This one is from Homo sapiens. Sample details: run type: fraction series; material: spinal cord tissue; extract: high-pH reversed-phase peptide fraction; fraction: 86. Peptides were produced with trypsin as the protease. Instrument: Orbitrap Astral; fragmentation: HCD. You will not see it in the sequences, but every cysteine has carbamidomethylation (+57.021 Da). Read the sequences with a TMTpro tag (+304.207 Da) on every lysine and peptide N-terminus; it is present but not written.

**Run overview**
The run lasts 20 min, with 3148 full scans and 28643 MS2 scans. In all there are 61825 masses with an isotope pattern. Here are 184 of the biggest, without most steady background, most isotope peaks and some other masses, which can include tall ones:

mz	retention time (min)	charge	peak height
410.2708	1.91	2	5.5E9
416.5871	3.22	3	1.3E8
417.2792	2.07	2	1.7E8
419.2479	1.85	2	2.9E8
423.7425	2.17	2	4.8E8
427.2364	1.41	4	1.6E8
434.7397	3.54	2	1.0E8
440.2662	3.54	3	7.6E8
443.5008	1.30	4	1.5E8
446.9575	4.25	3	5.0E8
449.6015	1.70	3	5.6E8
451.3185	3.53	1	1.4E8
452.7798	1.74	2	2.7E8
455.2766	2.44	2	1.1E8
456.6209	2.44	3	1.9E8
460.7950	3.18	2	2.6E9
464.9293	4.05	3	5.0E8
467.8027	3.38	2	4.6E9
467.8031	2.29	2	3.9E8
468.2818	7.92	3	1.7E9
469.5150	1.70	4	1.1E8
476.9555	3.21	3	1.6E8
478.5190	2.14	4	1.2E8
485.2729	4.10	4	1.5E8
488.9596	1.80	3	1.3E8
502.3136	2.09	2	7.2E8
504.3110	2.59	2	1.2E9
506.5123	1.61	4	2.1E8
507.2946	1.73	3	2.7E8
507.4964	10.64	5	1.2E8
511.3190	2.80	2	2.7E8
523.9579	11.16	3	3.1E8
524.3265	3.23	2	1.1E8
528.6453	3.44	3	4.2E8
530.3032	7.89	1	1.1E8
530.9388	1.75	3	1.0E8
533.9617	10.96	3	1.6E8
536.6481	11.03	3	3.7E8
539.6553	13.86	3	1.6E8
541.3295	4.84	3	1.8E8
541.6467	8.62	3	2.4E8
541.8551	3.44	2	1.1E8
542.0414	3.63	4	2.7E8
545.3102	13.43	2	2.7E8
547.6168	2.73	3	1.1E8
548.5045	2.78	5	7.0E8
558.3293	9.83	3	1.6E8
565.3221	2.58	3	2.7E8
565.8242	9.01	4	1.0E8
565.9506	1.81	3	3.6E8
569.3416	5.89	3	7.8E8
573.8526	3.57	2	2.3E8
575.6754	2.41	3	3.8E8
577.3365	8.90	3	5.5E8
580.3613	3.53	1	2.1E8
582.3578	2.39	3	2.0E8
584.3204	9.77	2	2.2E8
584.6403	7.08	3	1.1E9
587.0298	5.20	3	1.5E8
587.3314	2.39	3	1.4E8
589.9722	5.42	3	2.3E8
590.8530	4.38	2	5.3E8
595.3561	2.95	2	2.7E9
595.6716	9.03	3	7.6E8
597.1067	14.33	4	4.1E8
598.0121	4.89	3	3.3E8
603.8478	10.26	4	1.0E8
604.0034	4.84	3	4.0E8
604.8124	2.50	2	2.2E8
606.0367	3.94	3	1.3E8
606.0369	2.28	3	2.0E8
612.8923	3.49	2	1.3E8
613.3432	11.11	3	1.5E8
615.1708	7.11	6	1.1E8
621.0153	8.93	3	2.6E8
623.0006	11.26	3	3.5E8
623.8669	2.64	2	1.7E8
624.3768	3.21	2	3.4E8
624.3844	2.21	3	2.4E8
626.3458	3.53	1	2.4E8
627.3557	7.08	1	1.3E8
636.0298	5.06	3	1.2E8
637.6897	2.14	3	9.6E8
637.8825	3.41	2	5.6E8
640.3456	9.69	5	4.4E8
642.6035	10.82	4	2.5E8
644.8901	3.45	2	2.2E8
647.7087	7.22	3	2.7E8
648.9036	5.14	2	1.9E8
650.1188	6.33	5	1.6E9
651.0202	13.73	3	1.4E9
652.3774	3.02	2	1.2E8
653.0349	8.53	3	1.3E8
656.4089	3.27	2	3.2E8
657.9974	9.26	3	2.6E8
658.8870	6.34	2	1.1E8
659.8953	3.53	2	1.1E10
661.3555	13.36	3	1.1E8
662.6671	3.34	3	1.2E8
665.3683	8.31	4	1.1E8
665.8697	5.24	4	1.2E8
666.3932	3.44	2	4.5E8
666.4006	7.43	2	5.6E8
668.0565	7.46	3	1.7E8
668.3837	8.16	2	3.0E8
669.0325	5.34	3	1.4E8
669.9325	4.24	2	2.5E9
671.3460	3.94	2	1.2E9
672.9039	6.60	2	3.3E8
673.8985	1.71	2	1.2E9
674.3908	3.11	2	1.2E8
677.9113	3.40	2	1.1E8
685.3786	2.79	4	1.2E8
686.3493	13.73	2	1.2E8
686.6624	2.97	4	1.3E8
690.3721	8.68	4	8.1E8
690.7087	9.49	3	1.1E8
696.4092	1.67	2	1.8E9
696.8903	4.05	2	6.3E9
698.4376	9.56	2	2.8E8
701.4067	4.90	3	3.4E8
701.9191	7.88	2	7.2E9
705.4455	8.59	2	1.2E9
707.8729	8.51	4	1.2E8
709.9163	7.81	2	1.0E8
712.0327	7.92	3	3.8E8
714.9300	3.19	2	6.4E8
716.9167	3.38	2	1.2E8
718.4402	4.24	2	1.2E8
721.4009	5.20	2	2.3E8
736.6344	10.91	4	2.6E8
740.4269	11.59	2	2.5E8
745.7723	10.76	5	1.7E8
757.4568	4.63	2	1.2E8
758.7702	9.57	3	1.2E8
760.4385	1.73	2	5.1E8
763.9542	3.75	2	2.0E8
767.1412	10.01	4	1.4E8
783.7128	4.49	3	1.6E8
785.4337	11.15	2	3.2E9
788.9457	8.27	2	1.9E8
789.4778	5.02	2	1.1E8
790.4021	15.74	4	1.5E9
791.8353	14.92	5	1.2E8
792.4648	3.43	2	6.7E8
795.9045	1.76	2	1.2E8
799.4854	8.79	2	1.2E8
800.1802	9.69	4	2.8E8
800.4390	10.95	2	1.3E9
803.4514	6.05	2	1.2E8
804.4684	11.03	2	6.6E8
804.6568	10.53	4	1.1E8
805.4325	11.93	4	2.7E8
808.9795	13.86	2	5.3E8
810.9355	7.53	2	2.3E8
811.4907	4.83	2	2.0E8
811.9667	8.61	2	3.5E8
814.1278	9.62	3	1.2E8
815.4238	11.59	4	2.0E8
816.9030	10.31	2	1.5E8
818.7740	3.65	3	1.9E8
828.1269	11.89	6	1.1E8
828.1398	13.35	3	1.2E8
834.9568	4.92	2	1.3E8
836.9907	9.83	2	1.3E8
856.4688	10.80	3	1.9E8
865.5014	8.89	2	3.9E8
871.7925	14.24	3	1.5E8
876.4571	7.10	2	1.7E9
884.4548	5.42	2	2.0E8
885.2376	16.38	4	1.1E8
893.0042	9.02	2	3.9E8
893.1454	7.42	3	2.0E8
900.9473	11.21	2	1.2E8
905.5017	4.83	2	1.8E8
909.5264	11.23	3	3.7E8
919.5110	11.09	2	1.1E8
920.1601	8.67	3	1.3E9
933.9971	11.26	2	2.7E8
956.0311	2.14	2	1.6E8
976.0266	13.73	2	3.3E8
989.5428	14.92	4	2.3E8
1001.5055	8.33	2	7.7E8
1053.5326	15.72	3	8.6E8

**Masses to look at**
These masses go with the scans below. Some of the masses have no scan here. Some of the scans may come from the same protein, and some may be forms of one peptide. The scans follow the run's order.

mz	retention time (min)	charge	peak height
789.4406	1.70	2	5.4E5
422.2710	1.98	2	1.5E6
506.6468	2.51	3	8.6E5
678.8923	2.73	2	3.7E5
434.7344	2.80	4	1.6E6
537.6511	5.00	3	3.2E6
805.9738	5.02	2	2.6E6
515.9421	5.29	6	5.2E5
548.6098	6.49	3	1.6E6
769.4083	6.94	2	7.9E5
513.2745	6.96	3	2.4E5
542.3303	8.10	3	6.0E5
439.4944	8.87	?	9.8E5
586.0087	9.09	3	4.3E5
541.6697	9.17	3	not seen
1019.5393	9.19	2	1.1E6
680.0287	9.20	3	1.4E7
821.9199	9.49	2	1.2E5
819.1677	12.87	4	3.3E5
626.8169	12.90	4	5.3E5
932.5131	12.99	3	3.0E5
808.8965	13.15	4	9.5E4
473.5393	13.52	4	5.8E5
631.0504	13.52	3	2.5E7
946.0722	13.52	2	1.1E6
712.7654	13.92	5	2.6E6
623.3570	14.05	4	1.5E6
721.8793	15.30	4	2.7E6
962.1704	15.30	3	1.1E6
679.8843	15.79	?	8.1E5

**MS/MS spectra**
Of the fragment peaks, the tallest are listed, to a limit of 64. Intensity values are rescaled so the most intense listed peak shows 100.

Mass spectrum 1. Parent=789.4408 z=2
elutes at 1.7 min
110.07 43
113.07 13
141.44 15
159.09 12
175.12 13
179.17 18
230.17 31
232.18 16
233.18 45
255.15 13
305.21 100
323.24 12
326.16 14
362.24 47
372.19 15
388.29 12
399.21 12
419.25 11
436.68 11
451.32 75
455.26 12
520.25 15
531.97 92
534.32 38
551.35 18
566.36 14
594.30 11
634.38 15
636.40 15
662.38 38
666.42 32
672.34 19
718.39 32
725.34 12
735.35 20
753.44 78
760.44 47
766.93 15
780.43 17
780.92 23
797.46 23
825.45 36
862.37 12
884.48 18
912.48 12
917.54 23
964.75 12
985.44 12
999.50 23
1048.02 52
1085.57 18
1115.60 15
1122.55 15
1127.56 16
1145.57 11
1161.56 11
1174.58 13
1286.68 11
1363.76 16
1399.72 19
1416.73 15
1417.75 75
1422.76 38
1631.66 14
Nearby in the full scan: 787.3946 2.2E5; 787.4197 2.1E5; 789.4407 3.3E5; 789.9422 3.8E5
Fragment ions: y1 451.32, y3 666.42, y4 753.44, y7 1115.60, b1 362.24, b3 534.32, b4 662.38, b5 825.45, b6 912.48, b7 999.50, b8 1127.56, a4 634.38, a6 884.48, prec-H2O(2+) 780.43, prec-NH3(2+) 780.92, intact tag 305.21
Matches:
#1 GTAQYSSQK 99%

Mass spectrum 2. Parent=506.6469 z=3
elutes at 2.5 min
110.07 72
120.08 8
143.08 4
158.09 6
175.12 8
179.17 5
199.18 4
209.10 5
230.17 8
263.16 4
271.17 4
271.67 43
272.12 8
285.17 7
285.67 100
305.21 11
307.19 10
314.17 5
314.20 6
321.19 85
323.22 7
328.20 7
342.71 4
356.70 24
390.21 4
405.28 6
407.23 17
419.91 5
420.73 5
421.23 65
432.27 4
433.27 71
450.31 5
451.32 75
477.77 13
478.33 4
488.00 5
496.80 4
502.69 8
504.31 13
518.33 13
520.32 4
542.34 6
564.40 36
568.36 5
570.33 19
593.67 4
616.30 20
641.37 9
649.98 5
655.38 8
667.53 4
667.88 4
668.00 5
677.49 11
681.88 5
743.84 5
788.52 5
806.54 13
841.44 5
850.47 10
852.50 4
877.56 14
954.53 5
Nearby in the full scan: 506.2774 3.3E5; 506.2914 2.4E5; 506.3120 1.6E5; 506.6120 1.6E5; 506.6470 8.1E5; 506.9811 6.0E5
Fragment ions: y1 451.32, y2 564.40, y3 677.49, y4 806.54, y5 877.56, b1 433.27, b2 570.33, b2(2+) 285.67, b3 641.37, b3(2+) 321.19, b4(2+) 356.70, b5 841.44, b5(2+) 421.23, b6 954.53, b6(2+) 477.77, a1 405.28, AA internal 143.08, HA internal 209.10, AAE internal 272.12, AEL internal 314.17, immonium H 110.07, intact tag 305.21
Matches:
#1 QHAAELIK 99%

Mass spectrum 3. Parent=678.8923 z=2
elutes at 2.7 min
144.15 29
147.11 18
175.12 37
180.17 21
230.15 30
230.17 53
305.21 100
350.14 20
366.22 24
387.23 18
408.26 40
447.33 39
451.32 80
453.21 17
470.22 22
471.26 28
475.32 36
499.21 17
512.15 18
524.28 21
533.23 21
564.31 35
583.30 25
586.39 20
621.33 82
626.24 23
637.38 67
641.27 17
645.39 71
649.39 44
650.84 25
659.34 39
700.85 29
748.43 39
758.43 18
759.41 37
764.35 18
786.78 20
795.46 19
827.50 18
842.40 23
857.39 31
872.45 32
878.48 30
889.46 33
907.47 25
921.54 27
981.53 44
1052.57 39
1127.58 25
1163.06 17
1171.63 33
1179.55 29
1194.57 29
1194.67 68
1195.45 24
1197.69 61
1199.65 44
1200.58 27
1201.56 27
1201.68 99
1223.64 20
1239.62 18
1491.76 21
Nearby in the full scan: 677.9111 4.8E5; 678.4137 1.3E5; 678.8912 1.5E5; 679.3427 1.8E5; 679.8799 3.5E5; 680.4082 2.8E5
Fragment ions: y1 451.32, y3 637.38, y6 921.54, b2 564.31, b3 621.33, b5-H2O 759.41, a1 408.26, intact tag 305.21
Matches:
#1 MQGVGEK 30%
#2 none of these 70%

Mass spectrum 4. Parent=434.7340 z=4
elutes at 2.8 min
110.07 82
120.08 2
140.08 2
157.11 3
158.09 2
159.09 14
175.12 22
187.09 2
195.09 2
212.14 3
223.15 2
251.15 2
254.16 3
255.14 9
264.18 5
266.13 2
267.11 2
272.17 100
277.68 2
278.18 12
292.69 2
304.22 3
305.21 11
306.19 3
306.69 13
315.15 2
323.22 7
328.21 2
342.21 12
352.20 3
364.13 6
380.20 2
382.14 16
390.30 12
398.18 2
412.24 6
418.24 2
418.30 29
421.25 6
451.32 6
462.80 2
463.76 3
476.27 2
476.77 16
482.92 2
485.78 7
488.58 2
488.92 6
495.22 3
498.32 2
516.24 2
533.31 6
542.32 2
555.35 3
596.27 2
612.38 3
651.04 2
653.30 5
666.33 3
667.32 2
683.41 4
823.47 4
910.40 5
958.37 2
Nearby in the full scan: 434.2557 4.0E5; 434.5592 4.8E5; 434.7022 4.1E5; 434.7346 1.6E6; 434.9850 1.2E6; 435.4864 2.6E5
Fragment ions: y1 175.12, y2 272.17, y4 516.24, y5 653.30, b1 418.30, b2 555.35, b2(2+) 278.18, b3 612.38, b3(2+) 306.69, b4 683.41, b4(2+) 342.21, b6(2+) 485.78, b7(2+) 542.32, b10(3+) 488.92, y1-H2O 157.11, y1-NH3 158.09, y2-H2O 254.16, y2-NH3 255.14, b6-H2O(2+) 476.77, b7-H2O(2+) 533.31, a1 390.30, HG internal 195.09, LH-CO internal 223.15, LH internal 251.15, HGA internal 266.13, HE internal 267.11, GAW internal 315.15, TLH internal 352.20, HED-H2O internal 364.13, HED internal 382.14, LHED internal 495.22, immonium H 110.07, immonium W 159.09, intact tag 305.21
Matches:
#1 LHGAWTLHEDPR 99%

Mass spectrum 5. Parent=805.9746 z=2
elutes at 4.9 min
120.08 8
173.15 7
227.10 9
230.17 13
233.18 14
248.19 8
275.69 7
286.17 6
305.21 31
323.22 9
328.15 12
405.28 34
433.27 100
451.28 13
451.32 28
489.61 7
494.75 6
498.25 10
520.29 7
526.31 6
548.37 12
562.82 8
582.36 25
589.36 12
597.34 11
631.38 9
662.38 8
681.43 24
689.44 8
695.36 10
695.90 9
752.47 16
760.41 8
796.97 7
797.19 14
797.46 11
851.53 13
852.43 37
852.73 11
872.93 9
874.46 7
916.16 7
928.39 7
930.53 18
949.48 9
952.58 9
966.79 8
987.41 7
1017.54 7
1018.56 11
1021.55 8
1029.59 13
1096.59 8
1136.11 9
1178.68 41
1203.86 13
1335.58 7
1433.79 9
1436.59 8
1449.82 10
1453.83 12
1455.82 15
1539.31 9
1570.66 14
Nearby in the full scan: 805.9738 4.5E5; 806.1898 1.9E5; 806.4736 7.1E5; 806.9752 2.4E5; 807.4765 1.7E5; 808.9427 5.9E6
Fragment ions: y1 451.32, y2 582.36, y3 681.43, y4 752.47, y5 851.53, y6 952.58, y8 1178.68, b1 433.27, b4 760.41, b6 930.53, b7 1029.59, a1 405.28, a3 631.38, prec-H2O(2+) 796.97, PE internal 227.10, PET internal 328.15, PETVA internal 498.25, intact tag 305.21
Matches:
#1 QPETVAVMK 99%

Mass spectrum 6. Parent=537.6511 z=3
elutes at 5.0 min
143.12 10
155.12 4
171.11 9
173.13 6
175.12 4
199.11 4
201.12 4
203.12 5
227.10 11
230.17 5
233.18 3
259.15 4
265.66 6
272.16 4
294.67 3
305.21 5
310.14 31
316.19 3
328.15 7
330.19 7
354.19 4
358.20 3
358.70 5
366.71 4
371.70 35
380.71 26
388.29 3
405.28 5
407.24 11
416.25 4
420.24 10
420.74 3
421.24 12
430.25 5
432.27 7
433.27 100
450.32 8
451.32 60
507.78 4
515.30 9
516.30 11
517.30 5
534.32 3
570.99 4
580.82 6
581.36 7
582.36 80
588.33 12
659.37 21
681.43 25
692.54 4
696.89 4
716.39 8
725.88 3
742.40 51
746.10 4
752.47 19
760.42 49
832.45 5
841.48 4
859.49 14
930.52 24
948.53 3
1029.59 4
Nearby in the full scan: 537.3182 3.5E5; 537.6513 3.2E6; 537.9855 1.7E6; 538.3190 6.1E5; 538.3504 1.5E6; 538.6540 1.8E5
Same neutral mass as scan 5, in a different charge state and at about the same time. Recurring here: scan 5's b1, b4, b6, b7, y1, y2, y3 and y4.
Fragment ions: y1 451.32, y2 582.36, y3 681.43, y4 752.47, b1 433.27, b3 659.37, b4 760.42, b5 859.49, b6 930.52, b7 1029.59, b4-H2O 742.40, b5-H2O 841.48, a1 405.28, VA-CO internal 143.12, VA internal 171.11, TV-CO internal 173.13, PE-CO internal 199.11, TV internal 201.12, PE internal 227.10, TVA internal 272.16, PET-H2O internal 310.14, PET internal 328.15, intact tag 305.21
Matches:
#1 QPETVAVMK 99%

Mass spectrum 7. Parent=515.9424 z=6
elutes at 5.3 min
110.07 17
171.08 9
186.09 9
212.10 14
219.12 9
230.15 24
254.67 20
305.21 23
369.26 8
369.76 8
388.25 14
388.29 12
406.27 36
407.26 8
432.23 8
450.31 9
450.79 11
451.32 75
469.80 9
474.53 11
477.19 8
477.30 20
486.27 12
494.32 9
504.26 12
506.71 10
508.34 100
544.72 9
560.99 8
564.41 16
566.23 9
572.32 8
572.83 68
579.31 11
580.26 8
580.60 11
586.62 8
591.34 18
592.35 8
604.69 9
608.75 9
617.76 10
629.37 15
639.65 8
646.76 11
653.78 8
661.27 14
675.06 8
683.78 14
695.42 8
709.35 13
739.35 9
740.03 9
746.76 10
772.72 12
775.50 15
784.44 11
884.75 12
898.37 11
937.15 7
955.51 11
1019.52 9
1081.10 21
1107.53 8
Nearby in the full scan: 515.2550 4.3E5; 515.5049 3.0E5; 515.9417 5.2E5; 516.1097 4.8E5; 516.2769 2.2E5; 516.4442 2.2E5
Fragment ions: y1 451.32, y2 564.41, y4 775.50, y4(2+) 388.25, b1(2+) 369.26, b2(2+) 450.79, b4(2+) 572.83, b5(2+) 629.37, b13(3+) 739.35, immonium H 110.07, intact tag 305.21, b1(2+) M+1 369.76
Matches:
#1 KYEDICPSTHNM(ox)DVPNIK via the M+1 peak 70%
#2 KYEDICP(ox)STHNMDVPNIK via the M+1 peak 15%
The site of the modification is ambiguous.

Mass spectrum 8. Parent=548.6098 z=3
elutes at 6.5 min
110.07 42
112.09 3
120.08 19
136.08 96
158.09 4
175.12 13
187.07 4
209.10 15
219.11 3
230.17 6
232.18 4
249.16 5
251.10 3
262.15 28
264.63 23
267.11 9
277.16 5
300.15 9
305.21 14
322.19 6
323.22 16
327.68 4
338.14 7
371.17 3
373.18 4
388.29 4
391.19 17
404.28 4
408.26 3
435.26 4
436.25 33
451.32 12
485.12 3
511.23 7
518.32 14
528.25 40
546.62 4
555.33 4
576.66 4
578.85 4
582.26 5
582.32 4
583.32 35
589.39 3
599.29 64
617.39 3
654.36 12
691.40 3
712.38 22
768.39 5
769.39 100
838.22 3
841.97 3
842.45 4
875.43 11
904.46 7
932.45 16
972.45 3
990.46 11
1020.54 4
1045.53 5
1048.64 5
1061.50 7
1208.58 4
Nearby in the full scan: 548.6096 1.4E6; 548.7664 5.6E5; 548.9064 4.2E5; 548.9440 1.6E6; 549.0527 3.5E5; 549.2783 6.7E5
Fragment ions: y1 175.12, y2 262.15, y3 391.19, y4 528.25, y4(2+) 264.63, y5 599.29, y5(2+) 300.15, y6 712.38, y7 875.43, y8 990.46, y9 1061.50, b1 436.25, b2 583.32, b3 654.36, b4 769.39, b5 932.45, b6 1045.53, y1-NH3 158.09, y3-H2O 373.18, y4-NH3 511.23, y5-NH3 582.26, y8-H2O 972.45, a1 408.26, a2 555.33, AD internal 187.07, AH internal 209.10, FA internal 219.11, YL-CO internal 249.16, HE internal 267.11, YL internal 277.16, LAH internal 322.19, AHE internal 338.14, immonium H 110.07, immonium R-NH3 112.09, immonium F 120.08, immonium Y 136.08, intact tag 305.21
Matches:
#1 MFADYLAHESR 99%

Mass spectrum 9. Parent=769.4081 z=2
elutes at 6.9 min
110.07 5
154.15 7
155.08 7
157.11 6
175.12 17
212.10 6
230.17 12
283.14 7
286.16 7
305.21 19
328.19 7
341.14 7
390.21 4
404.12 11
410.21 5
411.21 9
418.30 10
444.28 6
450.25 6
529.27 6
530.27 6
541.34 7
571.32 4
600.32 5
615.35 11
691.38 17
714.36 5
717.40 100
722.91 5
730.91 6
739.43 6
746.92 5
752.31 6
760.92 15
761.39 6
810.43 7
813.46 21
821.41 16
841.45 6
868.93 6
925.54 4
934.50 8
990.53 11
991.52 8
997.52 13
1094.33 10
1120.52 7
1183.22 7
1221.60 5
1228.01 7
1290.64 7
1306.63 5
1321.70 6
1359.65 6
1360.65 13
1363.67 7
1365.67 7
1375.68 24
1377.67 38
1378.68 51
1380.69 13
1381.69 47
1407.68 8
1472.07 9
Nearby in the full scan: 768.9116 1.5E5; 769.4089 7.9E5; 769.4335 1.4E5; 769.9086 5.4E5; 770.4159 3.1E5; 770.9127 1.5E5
Fragment ions: y1 175.12, y7 717.40, y10 1120.52, b1 418.30, b4 821.41, b5 934.50, b6 991.52, y1-H2O 157.11, y5-NH3 530.27, GPG internal 212.10, GPGA internal 283.14, CQD internal 404.12, intact tag 305.21
Matches:
#1 LCQDLGPGAFR 99%

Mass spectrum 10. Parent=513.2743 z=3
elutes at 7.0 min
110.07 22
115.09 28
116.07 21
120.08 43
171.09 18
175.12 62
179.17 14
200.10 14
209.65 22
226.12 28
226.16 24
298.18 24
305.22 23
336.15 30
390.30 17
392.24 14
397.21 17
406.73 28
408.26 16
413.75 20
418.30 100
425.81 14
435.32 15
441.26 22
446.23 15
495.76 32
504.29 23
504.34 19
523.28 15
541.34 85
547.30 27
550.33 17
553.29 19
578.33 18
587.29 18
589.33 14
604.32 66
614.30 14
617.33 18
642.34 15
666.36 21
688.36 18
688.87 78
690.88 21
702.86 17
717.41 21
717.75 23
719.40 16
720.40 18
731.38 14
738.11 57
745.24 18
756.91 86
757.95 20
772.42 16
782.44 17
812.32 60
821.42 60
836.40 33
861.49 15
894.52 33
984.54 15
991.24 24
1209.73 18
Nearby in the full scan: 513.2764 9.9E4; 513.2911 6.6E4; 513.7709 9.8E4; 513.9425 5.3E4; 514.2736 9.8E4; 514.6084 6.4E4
Same neutral mass as scan 9, in a different charge state and at about the same time. The peaks in common include scan 9's b1, b4, y1 and y7.
Fragment ions: y1 175.12, y5 547.30, y6 604.32, y7 717.41, b1 418.30, b2 578.33, b4 821.42, y6-NH3 587.29, a1 390.30, a2 550.33, PGA internal 226.12, immonium F 120.08
Matches:
#1 LCQDLGPGAFR 99%

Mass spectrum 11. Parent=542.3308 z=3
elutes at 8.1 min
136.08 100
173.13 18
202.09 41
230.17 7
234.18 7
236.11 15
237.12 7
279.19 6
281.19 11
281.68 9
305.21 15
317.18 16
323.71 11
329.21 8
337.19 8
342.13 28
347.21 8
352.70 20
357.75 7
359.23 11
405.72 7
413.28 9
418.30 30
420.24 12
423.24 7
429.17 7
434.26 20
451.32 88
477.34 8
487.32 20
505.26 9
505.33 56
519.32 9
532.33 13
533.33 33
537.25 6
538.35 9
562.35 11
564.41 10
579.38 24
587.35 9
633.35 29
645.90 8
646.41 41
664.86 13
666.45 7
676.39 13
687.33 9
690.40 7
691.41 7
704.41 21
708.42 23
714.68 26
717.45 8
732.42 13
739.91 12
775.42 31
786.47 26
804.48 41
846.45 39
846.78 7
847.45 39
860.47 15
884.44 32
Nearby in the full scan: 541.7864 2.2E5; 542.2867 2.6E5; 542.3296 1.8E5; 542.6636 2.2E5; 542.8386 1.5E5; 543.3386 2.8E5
Fragment ions: y1 451.32, y2 579.38, y3 708.42, b1 434.26, b2 533.33, b3 646.41, b4 717.45, b5 804.48, y2-NH3 562.35, y2-NH3(2+) 281.68, y3-H2O 690.40, b5-H2O 786.47, a2 505.33, intact tag 305.21
Matches:
#1 EVLASLEQK 99%

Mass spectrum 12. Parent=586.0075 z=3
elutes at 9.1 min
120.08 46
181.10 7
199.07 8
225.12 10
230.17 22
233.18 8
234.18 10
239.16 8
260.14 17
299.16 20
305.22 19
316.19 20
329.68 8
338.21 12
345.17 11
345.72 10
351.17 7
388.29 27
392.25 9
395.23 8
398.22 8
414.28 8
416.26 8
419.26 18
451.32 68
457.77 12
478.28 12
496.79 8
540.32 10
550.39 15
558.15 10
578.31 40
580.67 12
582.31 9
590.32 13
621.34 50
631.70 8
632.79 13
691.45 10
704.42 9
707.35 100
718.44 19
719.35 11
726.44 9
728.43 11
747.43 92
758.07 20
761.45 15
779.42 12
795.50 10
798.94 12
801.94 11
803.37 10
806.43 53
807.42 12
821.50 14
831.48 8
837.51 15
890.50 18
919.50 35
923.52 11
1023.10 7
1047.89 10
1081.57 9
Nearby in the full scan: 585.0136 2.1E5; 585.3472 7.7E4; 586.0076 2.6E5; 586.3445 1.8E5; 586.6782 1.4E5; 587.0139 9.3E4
Fragment ions: y1 451.32, y2 550.39, y4(2+) 345.72, y5 837.51, y5(2+) 419.26, b1 392.25, b3 578.31, b4 707.35, b5 806.43, b6 919.50, immonium F 120.08
Matches:
#1 SADEVLFT(-h2o)GVK 85%
#2 none of these 15%

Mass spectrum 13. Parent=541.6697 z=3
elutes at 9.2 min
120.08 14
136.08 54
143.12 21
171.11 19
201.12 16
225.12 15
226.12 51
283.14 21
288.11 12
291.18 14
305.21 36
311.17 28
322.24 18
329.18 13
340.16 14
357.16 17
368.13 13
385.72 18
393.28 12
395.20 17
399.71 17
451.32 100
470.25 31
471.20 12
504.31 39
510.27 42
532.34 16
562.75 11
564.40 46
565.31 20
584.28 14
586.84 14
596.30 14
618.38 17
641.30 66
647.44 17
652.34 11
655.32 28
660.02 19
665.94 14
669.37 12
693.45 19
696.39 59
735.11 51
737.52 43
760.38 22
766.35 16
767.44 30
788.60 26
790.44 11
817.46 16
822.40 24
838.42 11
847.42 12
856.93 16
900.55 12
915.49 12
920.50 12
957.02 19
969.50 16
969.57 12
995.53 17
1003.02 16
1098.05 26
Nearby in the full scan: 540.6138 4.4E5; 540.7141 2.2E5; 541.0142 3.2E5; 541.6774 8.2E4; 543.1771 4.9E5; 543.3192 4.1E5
Fragment ions: y1 451.32, y2 564.40, y3 693.45, b2 504.31, intact tag 305.21
Matches:
#1 AQLEALELK 90%

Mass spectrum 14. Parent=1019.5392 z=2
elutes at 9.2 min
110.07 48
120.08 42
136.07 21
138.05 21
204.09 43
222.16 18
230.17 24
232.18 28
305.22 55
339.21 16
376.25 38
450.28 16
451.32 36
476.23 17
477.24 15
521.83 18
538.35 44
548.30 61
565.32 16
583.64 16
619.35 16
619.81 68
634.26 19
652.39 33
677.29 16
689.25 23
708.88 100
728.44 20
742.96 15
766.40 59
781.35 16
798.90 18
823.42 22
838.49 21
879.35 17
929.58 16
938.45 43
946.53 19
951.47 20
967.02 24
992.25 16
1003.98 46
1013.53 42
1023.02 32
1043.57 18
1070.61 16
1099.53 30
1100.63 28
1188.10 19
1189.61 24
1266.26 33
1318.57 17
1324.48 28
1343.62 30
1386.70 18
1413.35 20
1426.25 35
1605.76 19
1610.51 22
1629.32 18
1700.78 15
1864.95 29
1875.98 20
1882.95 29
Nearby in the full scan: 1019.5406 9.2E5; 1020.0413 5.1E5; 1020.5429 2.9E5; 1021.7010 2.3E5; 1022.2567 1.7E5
Fragment ions: y1 451.32, y2 538.35, y3 652.39, y7 1100.63, b1 376.25, b3 548.30, b4 619.35, b5 766.40, b6 823.42, b7 938.45, b11 1386.70, immonium F 120.08, intact tag 305.22
Matches:
#1 AGDAFGDTSFLNSK 99%

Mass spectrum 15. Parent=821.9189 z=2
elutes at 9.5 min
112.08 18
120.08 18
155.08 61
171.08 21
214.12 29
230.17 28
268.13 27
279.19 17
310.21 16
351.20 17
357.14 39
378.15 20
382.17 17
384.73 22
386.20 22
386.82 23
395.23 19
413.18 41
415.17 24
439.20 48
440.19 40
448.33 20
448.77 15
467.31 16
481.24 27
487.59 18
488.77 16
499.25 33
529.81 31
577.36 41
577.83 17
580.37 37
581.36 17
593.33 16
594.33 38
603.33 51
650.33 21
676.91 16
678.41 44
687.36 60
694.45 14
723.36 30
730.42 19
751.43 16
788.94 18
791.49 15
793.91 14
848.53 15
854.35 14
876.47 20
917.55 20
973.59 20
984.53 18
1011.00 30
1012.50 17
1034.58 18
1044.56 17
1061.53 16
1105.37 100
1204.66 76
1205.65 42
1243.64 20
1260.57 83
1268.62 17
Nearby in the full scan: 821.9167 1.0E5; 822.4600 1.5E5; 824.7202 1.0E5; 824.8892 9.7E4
Fragment ions: no ion series assigned
Matches: no confident match

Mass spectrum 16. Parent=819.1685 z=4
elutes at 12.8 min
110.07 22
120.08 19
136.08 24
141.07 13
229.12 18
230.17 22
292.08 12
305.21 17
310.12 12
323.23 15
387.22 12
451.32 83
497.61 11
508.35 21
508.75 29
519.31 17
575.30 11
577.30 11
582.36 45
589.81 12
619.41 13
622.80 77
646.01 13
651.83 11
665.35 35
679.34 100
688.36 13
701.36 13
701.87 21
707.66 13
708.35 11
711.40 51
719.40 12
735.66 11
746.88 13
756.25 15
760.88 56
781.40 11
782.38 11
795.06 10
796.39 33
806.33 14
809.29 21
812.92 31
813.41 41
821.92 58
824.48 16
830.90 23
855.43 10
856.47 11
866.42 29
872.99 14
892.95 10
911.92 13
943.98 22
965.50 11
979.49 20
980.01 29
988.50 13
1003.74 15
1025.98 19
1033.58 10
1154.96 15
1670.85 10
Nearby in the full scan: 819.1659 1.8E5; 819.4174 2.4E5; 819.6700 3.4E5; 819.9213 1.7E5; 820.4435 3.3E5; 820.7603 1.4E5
Fragment ions: y1 451.32, y2 582.36, y3 711.40, y4 824.48, b5 719.40, b6 856.47, b7(2+) 508.75, b9(2+) 622.80, b10(2+) 679.34, b11(2+) 760.88, b12(2+) 796.39, b14(2+) 911.92, b16(2+) 1025.98, ID internal 229.12, immonium H 110.07, immonium Y 136.08, intact tag 305.21
Matches:
#1 TAANGHCIDIYACALDQTGLLEMK 99%

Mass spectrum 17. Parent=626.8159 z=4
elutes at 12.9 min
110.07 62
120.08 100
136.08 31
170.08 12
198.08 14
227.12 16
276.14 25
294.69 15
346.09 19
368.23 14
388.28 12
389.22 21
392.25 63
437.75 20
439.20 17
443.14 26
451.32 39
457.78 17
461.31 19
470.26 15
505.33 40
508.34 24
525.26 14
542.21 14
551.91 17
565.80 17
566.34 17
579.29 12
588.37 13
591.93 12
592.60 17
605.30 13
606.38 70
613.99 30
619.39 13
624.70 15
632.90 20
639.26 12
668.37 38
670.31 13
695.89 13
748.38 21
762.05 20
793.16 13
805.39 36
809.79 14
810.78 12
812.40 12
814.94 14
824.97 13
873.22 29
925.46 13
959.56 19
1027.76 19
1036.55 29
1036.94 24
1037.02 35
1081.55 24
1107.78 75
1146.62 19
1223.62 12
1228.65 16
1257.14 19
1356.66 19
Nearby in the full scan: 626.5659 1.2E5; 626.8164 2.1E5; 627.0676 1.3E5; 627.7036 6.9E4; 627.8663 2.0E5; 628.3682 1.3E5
Fragment ions: y7 805.39, y9 1081.55, y10(2+) 605.30, y11 1356.66, b1 392.25, b2 505.33, b3 606.38, y5-H2O 579.29, y11-NH3(2+) 670.31, b3-H2O 588.37, PDDD internal 443.14, PDDDV internal 542.21, immonium H 110.07, immonium F 120.08, immonium Y 136.08
Matches:
#1 SLTPDDDVFQYLAHTYASR via the M+1 peak 70%
#2 none of these 30%

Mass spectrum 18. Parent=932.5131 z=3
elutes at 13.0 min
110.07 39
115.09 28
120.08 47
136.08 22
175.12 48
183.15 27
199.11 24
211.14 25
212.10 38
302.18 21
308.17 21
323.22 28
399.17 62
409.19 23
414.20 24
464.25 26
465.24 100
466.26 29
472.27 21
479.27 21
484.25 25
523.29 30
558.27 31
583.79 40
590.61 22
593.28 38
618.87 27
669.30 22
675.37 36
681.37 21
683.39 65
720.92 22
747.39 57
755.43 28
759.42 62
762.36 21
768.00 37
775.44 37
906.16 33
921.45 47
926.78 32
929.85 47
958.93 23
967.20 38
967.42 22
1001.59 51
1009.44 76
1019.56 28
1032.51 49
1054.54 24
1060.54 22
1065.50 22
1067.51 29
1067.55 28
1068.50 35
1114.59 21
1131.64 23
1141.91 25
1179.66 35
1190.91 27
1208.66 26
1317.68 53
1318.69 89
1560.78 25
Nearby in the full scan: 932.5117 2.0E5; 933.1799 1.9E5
Fragment ions: y1 175.12, y6 759.42, y9 1032.51, y12 1317.68, b1 465.24, b3 675.37, b5(2+) 618.87, b6(2+) 683.39, b8(2+) 775.44, y10-H2O(2+) 558.27
Matches:
#1 CPIKEEIAITSGEWEVLGR 99%

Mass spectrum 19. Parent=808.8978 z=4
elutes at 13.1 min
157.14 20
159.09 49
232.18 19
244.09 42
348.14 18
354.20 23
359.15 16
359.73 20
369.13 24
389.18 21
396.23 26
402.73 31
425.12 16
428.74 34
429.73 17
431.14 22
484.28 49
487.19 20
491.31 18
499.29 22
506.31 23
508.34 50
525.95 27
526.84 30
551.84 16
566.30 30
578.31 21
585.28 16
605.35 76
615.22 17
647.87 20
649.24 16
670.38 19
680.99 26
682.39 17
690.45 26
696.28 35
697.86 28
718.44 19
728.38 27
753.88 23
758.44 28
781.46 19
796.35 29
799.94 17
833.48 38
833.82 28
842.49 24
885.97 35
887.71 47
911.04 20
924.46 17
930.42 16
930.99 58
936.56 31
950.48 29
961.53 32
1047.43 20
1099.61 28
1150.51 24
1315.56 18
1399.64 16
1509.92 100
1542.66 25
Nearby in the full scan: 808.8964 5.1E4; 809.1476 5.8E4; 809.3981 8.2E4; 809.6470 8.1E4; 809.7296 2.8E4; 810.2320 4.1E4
Fragment ions: y2 508.34, b2 491.31, b3 605.35, b4 718.44, b5 833.48, b6 961.53, a4 690.45, immonium W 159.09
Matches:
#1 SVNLDQWTQEQIQCMQEMGNGK 70%
#2 none of these 30%

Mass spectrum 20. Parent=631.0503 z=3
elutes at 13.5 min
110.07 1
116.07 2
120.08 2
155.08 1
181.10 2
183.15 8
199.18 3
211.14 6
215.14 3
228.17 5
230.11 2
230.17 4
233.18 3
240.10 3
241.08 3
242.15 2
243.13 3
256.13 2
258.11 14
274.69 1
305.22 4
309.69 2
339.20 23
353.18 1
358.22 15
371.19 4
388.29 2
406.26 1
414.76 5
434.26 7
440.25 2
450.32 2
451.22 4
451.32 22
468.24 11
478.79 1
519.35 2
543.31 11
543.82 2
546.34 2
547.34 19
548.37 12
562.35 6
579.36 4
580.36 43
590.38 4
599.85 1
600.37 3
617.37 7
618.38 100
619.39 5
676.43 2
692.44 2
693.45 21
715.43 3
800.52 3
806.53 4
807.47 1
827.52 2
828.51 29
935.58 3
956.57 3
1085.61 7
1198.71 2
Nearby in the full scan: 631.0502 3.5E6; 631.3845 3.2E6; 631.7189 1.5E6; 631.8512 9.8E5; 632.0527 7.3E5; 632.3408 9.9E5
Fragment ions: y1 451.32, y2 580.36, y3 693.45, y4 806.53, y5 935.58, b1 434.26, b2 547.34, b3 618.38, b4 715.43, b5 828.51, b6 956.57, b7 1085.61, b8 1198.71, y2-H2O 562.35, b3-H2O 600.37, a1 406.26, a2 519.35, a3 590.38, a5 800.52, PL-CO internal 183.15, PL internal 211.14, EL-CO internal 215.14, QE-CO internal 230.11, QE-H2O internal 240.10, LQ internal 242.15, EL internal 243.13, QE internal 258.11, PLQ internal 339.20, LQE-H2O internal 353.18, LQE internal 371.19, PLQE internal 468.24, intact tag 305.22
Matches:
#1 ELAPLQELIEK 99%

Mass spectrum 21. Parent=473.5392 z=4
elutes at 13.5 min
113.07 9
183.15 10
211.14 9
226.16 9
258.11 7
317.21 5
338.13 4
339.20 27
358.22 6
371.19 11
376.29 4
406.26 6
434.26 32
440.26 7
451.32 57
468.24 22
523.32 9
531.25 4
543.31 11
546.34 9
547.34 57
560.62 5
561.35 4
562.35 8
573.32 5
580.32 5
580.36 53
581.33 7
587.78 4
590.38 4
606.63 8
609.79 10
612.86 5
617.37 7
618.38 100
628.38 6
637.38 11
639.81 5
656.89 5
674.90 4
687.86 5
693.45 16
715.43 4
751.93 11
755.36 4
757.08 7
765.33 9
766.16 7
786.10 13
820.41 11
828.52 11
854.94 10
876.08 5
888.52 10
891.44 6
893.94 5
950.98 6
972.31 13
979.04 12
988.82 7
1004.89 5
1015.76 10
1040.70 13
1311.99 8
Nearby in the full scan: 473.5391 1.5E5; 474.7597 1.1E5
The same neutral mass as scan 20, at another charge and at about the same time. The peaks in common include scan 20's b1, b2, b3, b4, b5, y1, y2 and y3.
Fragment ions: y1 451.32, y1(2+) 226.16, y2 580.36, y3 693.45, y8(2+) 637.38, b1 434.26, b2 547.34, b3 618.38, b4 715.43, b5 828.52, y2-H2O 562.35, y6-H2O(2+) 523.32, y8-H2O(2+) 628.38, a1 406.26, a3 590.38, PL-CO internal 183.15, PL internal 211.14, QE internal 258.11, PLQ internal 339.20, LQE internal 371.19, PLQE internal 468.24, PLQEL internal 581.33
Matches:
#1 ELAPLQELIEK 99%

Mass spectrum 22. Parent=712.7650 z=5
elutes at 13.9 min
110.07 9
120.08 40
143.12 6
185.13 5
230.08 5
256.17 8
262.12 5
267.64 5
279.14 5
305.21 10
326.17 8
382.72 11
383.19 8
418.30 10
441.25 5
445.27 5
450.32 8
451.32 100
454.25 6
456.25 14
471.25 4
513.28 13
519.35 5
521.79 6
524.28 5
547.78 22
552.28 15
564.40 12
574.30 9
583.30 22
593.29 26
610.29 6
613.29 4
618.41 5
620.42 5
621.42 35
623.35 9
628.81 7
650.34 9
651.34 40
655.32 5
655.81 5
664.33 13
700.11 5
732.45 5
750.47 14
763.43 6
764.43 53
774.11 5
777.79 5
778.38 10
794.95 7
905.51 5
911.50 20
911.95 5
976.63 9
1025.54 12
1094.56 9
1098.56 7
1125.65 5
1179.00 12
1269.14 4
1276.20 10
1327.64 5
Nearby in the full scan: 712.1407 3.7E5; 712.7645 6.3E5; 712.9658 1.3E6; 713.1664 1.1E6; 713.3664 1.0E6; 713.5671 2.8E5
Fragment ions: y1 451.32, y2 564.40, y3 621.42, y4 750.47, y7 1094.56, y7(2+) 547.78, b2 552.28, b3 651.34, b4 764.43, b5 911.50, b6 1025.54, b9 1327.64, y4-H2O 732.45, a2 524.28, a3 623.35, AL internal 185.13, DN internal 230.08, AAL internal 256.17, FN internal 262.12, immonium F 120.08, intact tag 305.21
Matches:
#1 SCVLFNCAALASQIAAEQNLDNDEGLK 90%

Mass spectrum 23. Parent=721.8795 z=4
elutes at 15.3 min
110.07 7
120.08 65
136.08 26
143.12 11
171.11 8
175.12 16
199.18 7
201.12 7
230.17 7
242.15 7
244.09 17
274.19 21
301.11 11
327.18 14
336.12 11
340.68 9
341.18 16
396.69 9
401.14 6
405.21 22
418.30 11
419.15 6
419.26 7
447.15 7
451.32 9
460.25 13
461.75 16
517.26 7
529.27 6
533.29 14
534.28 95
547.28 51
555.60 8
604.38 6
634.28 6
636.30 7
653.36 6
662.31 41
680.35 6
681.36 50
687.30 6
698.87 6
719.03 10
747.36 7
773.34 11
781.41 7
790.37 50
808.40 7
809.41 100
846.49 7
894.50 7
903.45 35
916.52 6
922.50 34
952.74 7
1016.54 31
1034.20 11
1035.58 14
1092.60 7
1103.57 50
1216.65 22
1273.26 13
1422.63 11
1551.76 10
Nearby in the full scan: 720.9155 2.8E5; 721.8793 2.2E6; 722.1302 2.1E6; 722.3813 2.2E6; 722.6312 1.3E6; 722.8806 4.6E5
Fragment ions: y1 175.12, y2 274.19, y4 460.25, y5 547.28, y6 662.31, y7 790.37, y8 903.45, y9 1016.54, y10 1103.57, y11 1216.65, y14 1551.76, b1 419.26, b2 534.28, b3 681.36, b4 809.41, b5 922.50, b6 1035.58, b7 1092.60, y5-H2O 529.27, y7-NH3 773.34, b2-NH3 517.26, a3 653.36, a4 781.41, a5 894.50, IG-CO internal 143.12, IG internal 171.11, LS internal 201.12, QL internal 242.15, QD internal 244.09, QDG internal 301.11, DGY internal 336.12, immonium F 120.08, immonium Y 136.08
Matches:
#1 NDFQLIGIQDGYLSLLQDSGEVR 99%

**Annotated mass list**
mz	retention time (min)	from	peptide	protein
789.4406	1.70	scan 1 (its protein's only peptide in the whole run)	GTAQYSSQK	PKP2 (rests on one peptide)
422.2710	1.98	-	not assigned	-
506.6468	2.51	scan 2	QHAAELIK	PDCD6IP
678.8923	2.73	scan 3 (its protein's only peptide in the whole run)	MQGVGEK (only a guess)	USP22, if the peptide is right (rests on one peptide)
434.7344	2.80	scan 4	LHGAWTLHEDPR	CAPN5
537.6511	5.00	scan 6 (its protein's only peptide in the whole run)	QPETVAVMK	CPM (rests on one peptide)
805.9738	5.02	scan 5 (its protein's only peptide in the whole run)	QPETVAVMK	CPM (rests on one peptide)
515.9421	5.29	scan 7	KYEDICPSTHNM(ox)DVPNIK via the M+1 peak (site uncertain)	EIF5A (or a close relative)
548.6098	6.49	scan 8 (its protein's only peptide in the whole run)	MFADYLAHESR	COPE (rests on one peptide)
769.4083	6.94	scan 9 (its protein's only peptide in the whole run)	LCQDLGPGAFR	SERPINF2 (rests on one peptide)
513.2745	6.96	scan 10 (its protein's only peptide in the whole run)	LCQDLGPGAFR	SERPINF2 (rests on one peptide)
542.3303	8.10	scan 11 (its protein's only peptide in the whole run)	EVLASLEQK	AFAP1L2 (rests on one peptide)
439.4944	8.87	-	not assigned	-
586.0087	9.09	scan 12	SADEVLFT(-h2o)GVK	SNX5
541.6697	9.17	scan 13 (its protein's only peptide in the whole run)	AQLEALELK	HELZ (rests on one peptide)
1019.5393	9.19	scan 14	AGDAFGDTSFLNSK	CDC42EP4
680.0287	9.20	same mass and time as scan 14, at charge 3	AGDAFGDTSFLNSK	CDC42EP4
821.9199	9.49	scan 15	not assigned	-
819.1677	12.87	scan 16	TAANGHCIDIYACALDQTGLLEMK	SEC23B
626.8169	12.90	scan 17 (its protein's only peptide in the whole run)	SLTPDDDVFQYLAHTYASR via the M+1 peak (uncertain)	CPM, if the peptide is right (rests on one peptide)
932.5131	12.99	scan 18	CPIKEEIAITSGEWEVLGR	DPP8
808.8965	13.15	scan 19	SVNLDQWTQEQIQCMQEMGNGK (uncertain)	SMAP2, if the peptide is right
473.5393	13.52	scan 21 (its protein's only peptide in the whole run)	ELAPLQELIEK	MOB1A (or a close relative) (rests on one peptide)
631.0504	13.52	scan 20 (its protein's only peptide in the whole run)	ELAPLQELIEK	MOB1A (or a close relative) (rests on one peptide)
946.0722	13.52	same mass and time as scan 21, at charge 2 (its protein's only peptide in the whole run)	ELAPLQELIEK	MOB1A (or a close relative) (rests on one peptide)
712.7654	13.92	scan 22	SCVLFNCAALASQIAAEQNLDNDEGLK	PDCD6IP
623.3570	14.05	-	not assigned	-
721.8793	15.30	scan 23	NDFQLIGIQDGYLSLLQDSGEVR	EIF5A
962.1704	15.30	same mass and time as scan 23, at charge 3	NDFQLIGIQDGYLSLLQDSGEVR	EIF5A
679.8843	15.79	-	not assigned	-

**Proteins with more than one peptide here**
- Scans 2 and 22: 2 peptides of Programmed cell death 6-interacting protein (PDCD6IP, Q8WUM4). These scans cover residues 121-147 and 278-285 of its 868 residues.
- Scans 7 and 23: 2 peptides of Eukaryotic translation initiation factor 5A-1 (EIF5A, P63241). These scans cover residues 68-85 and 87-109 of its 154 residues. 1 of the peptides could also come from a close relative.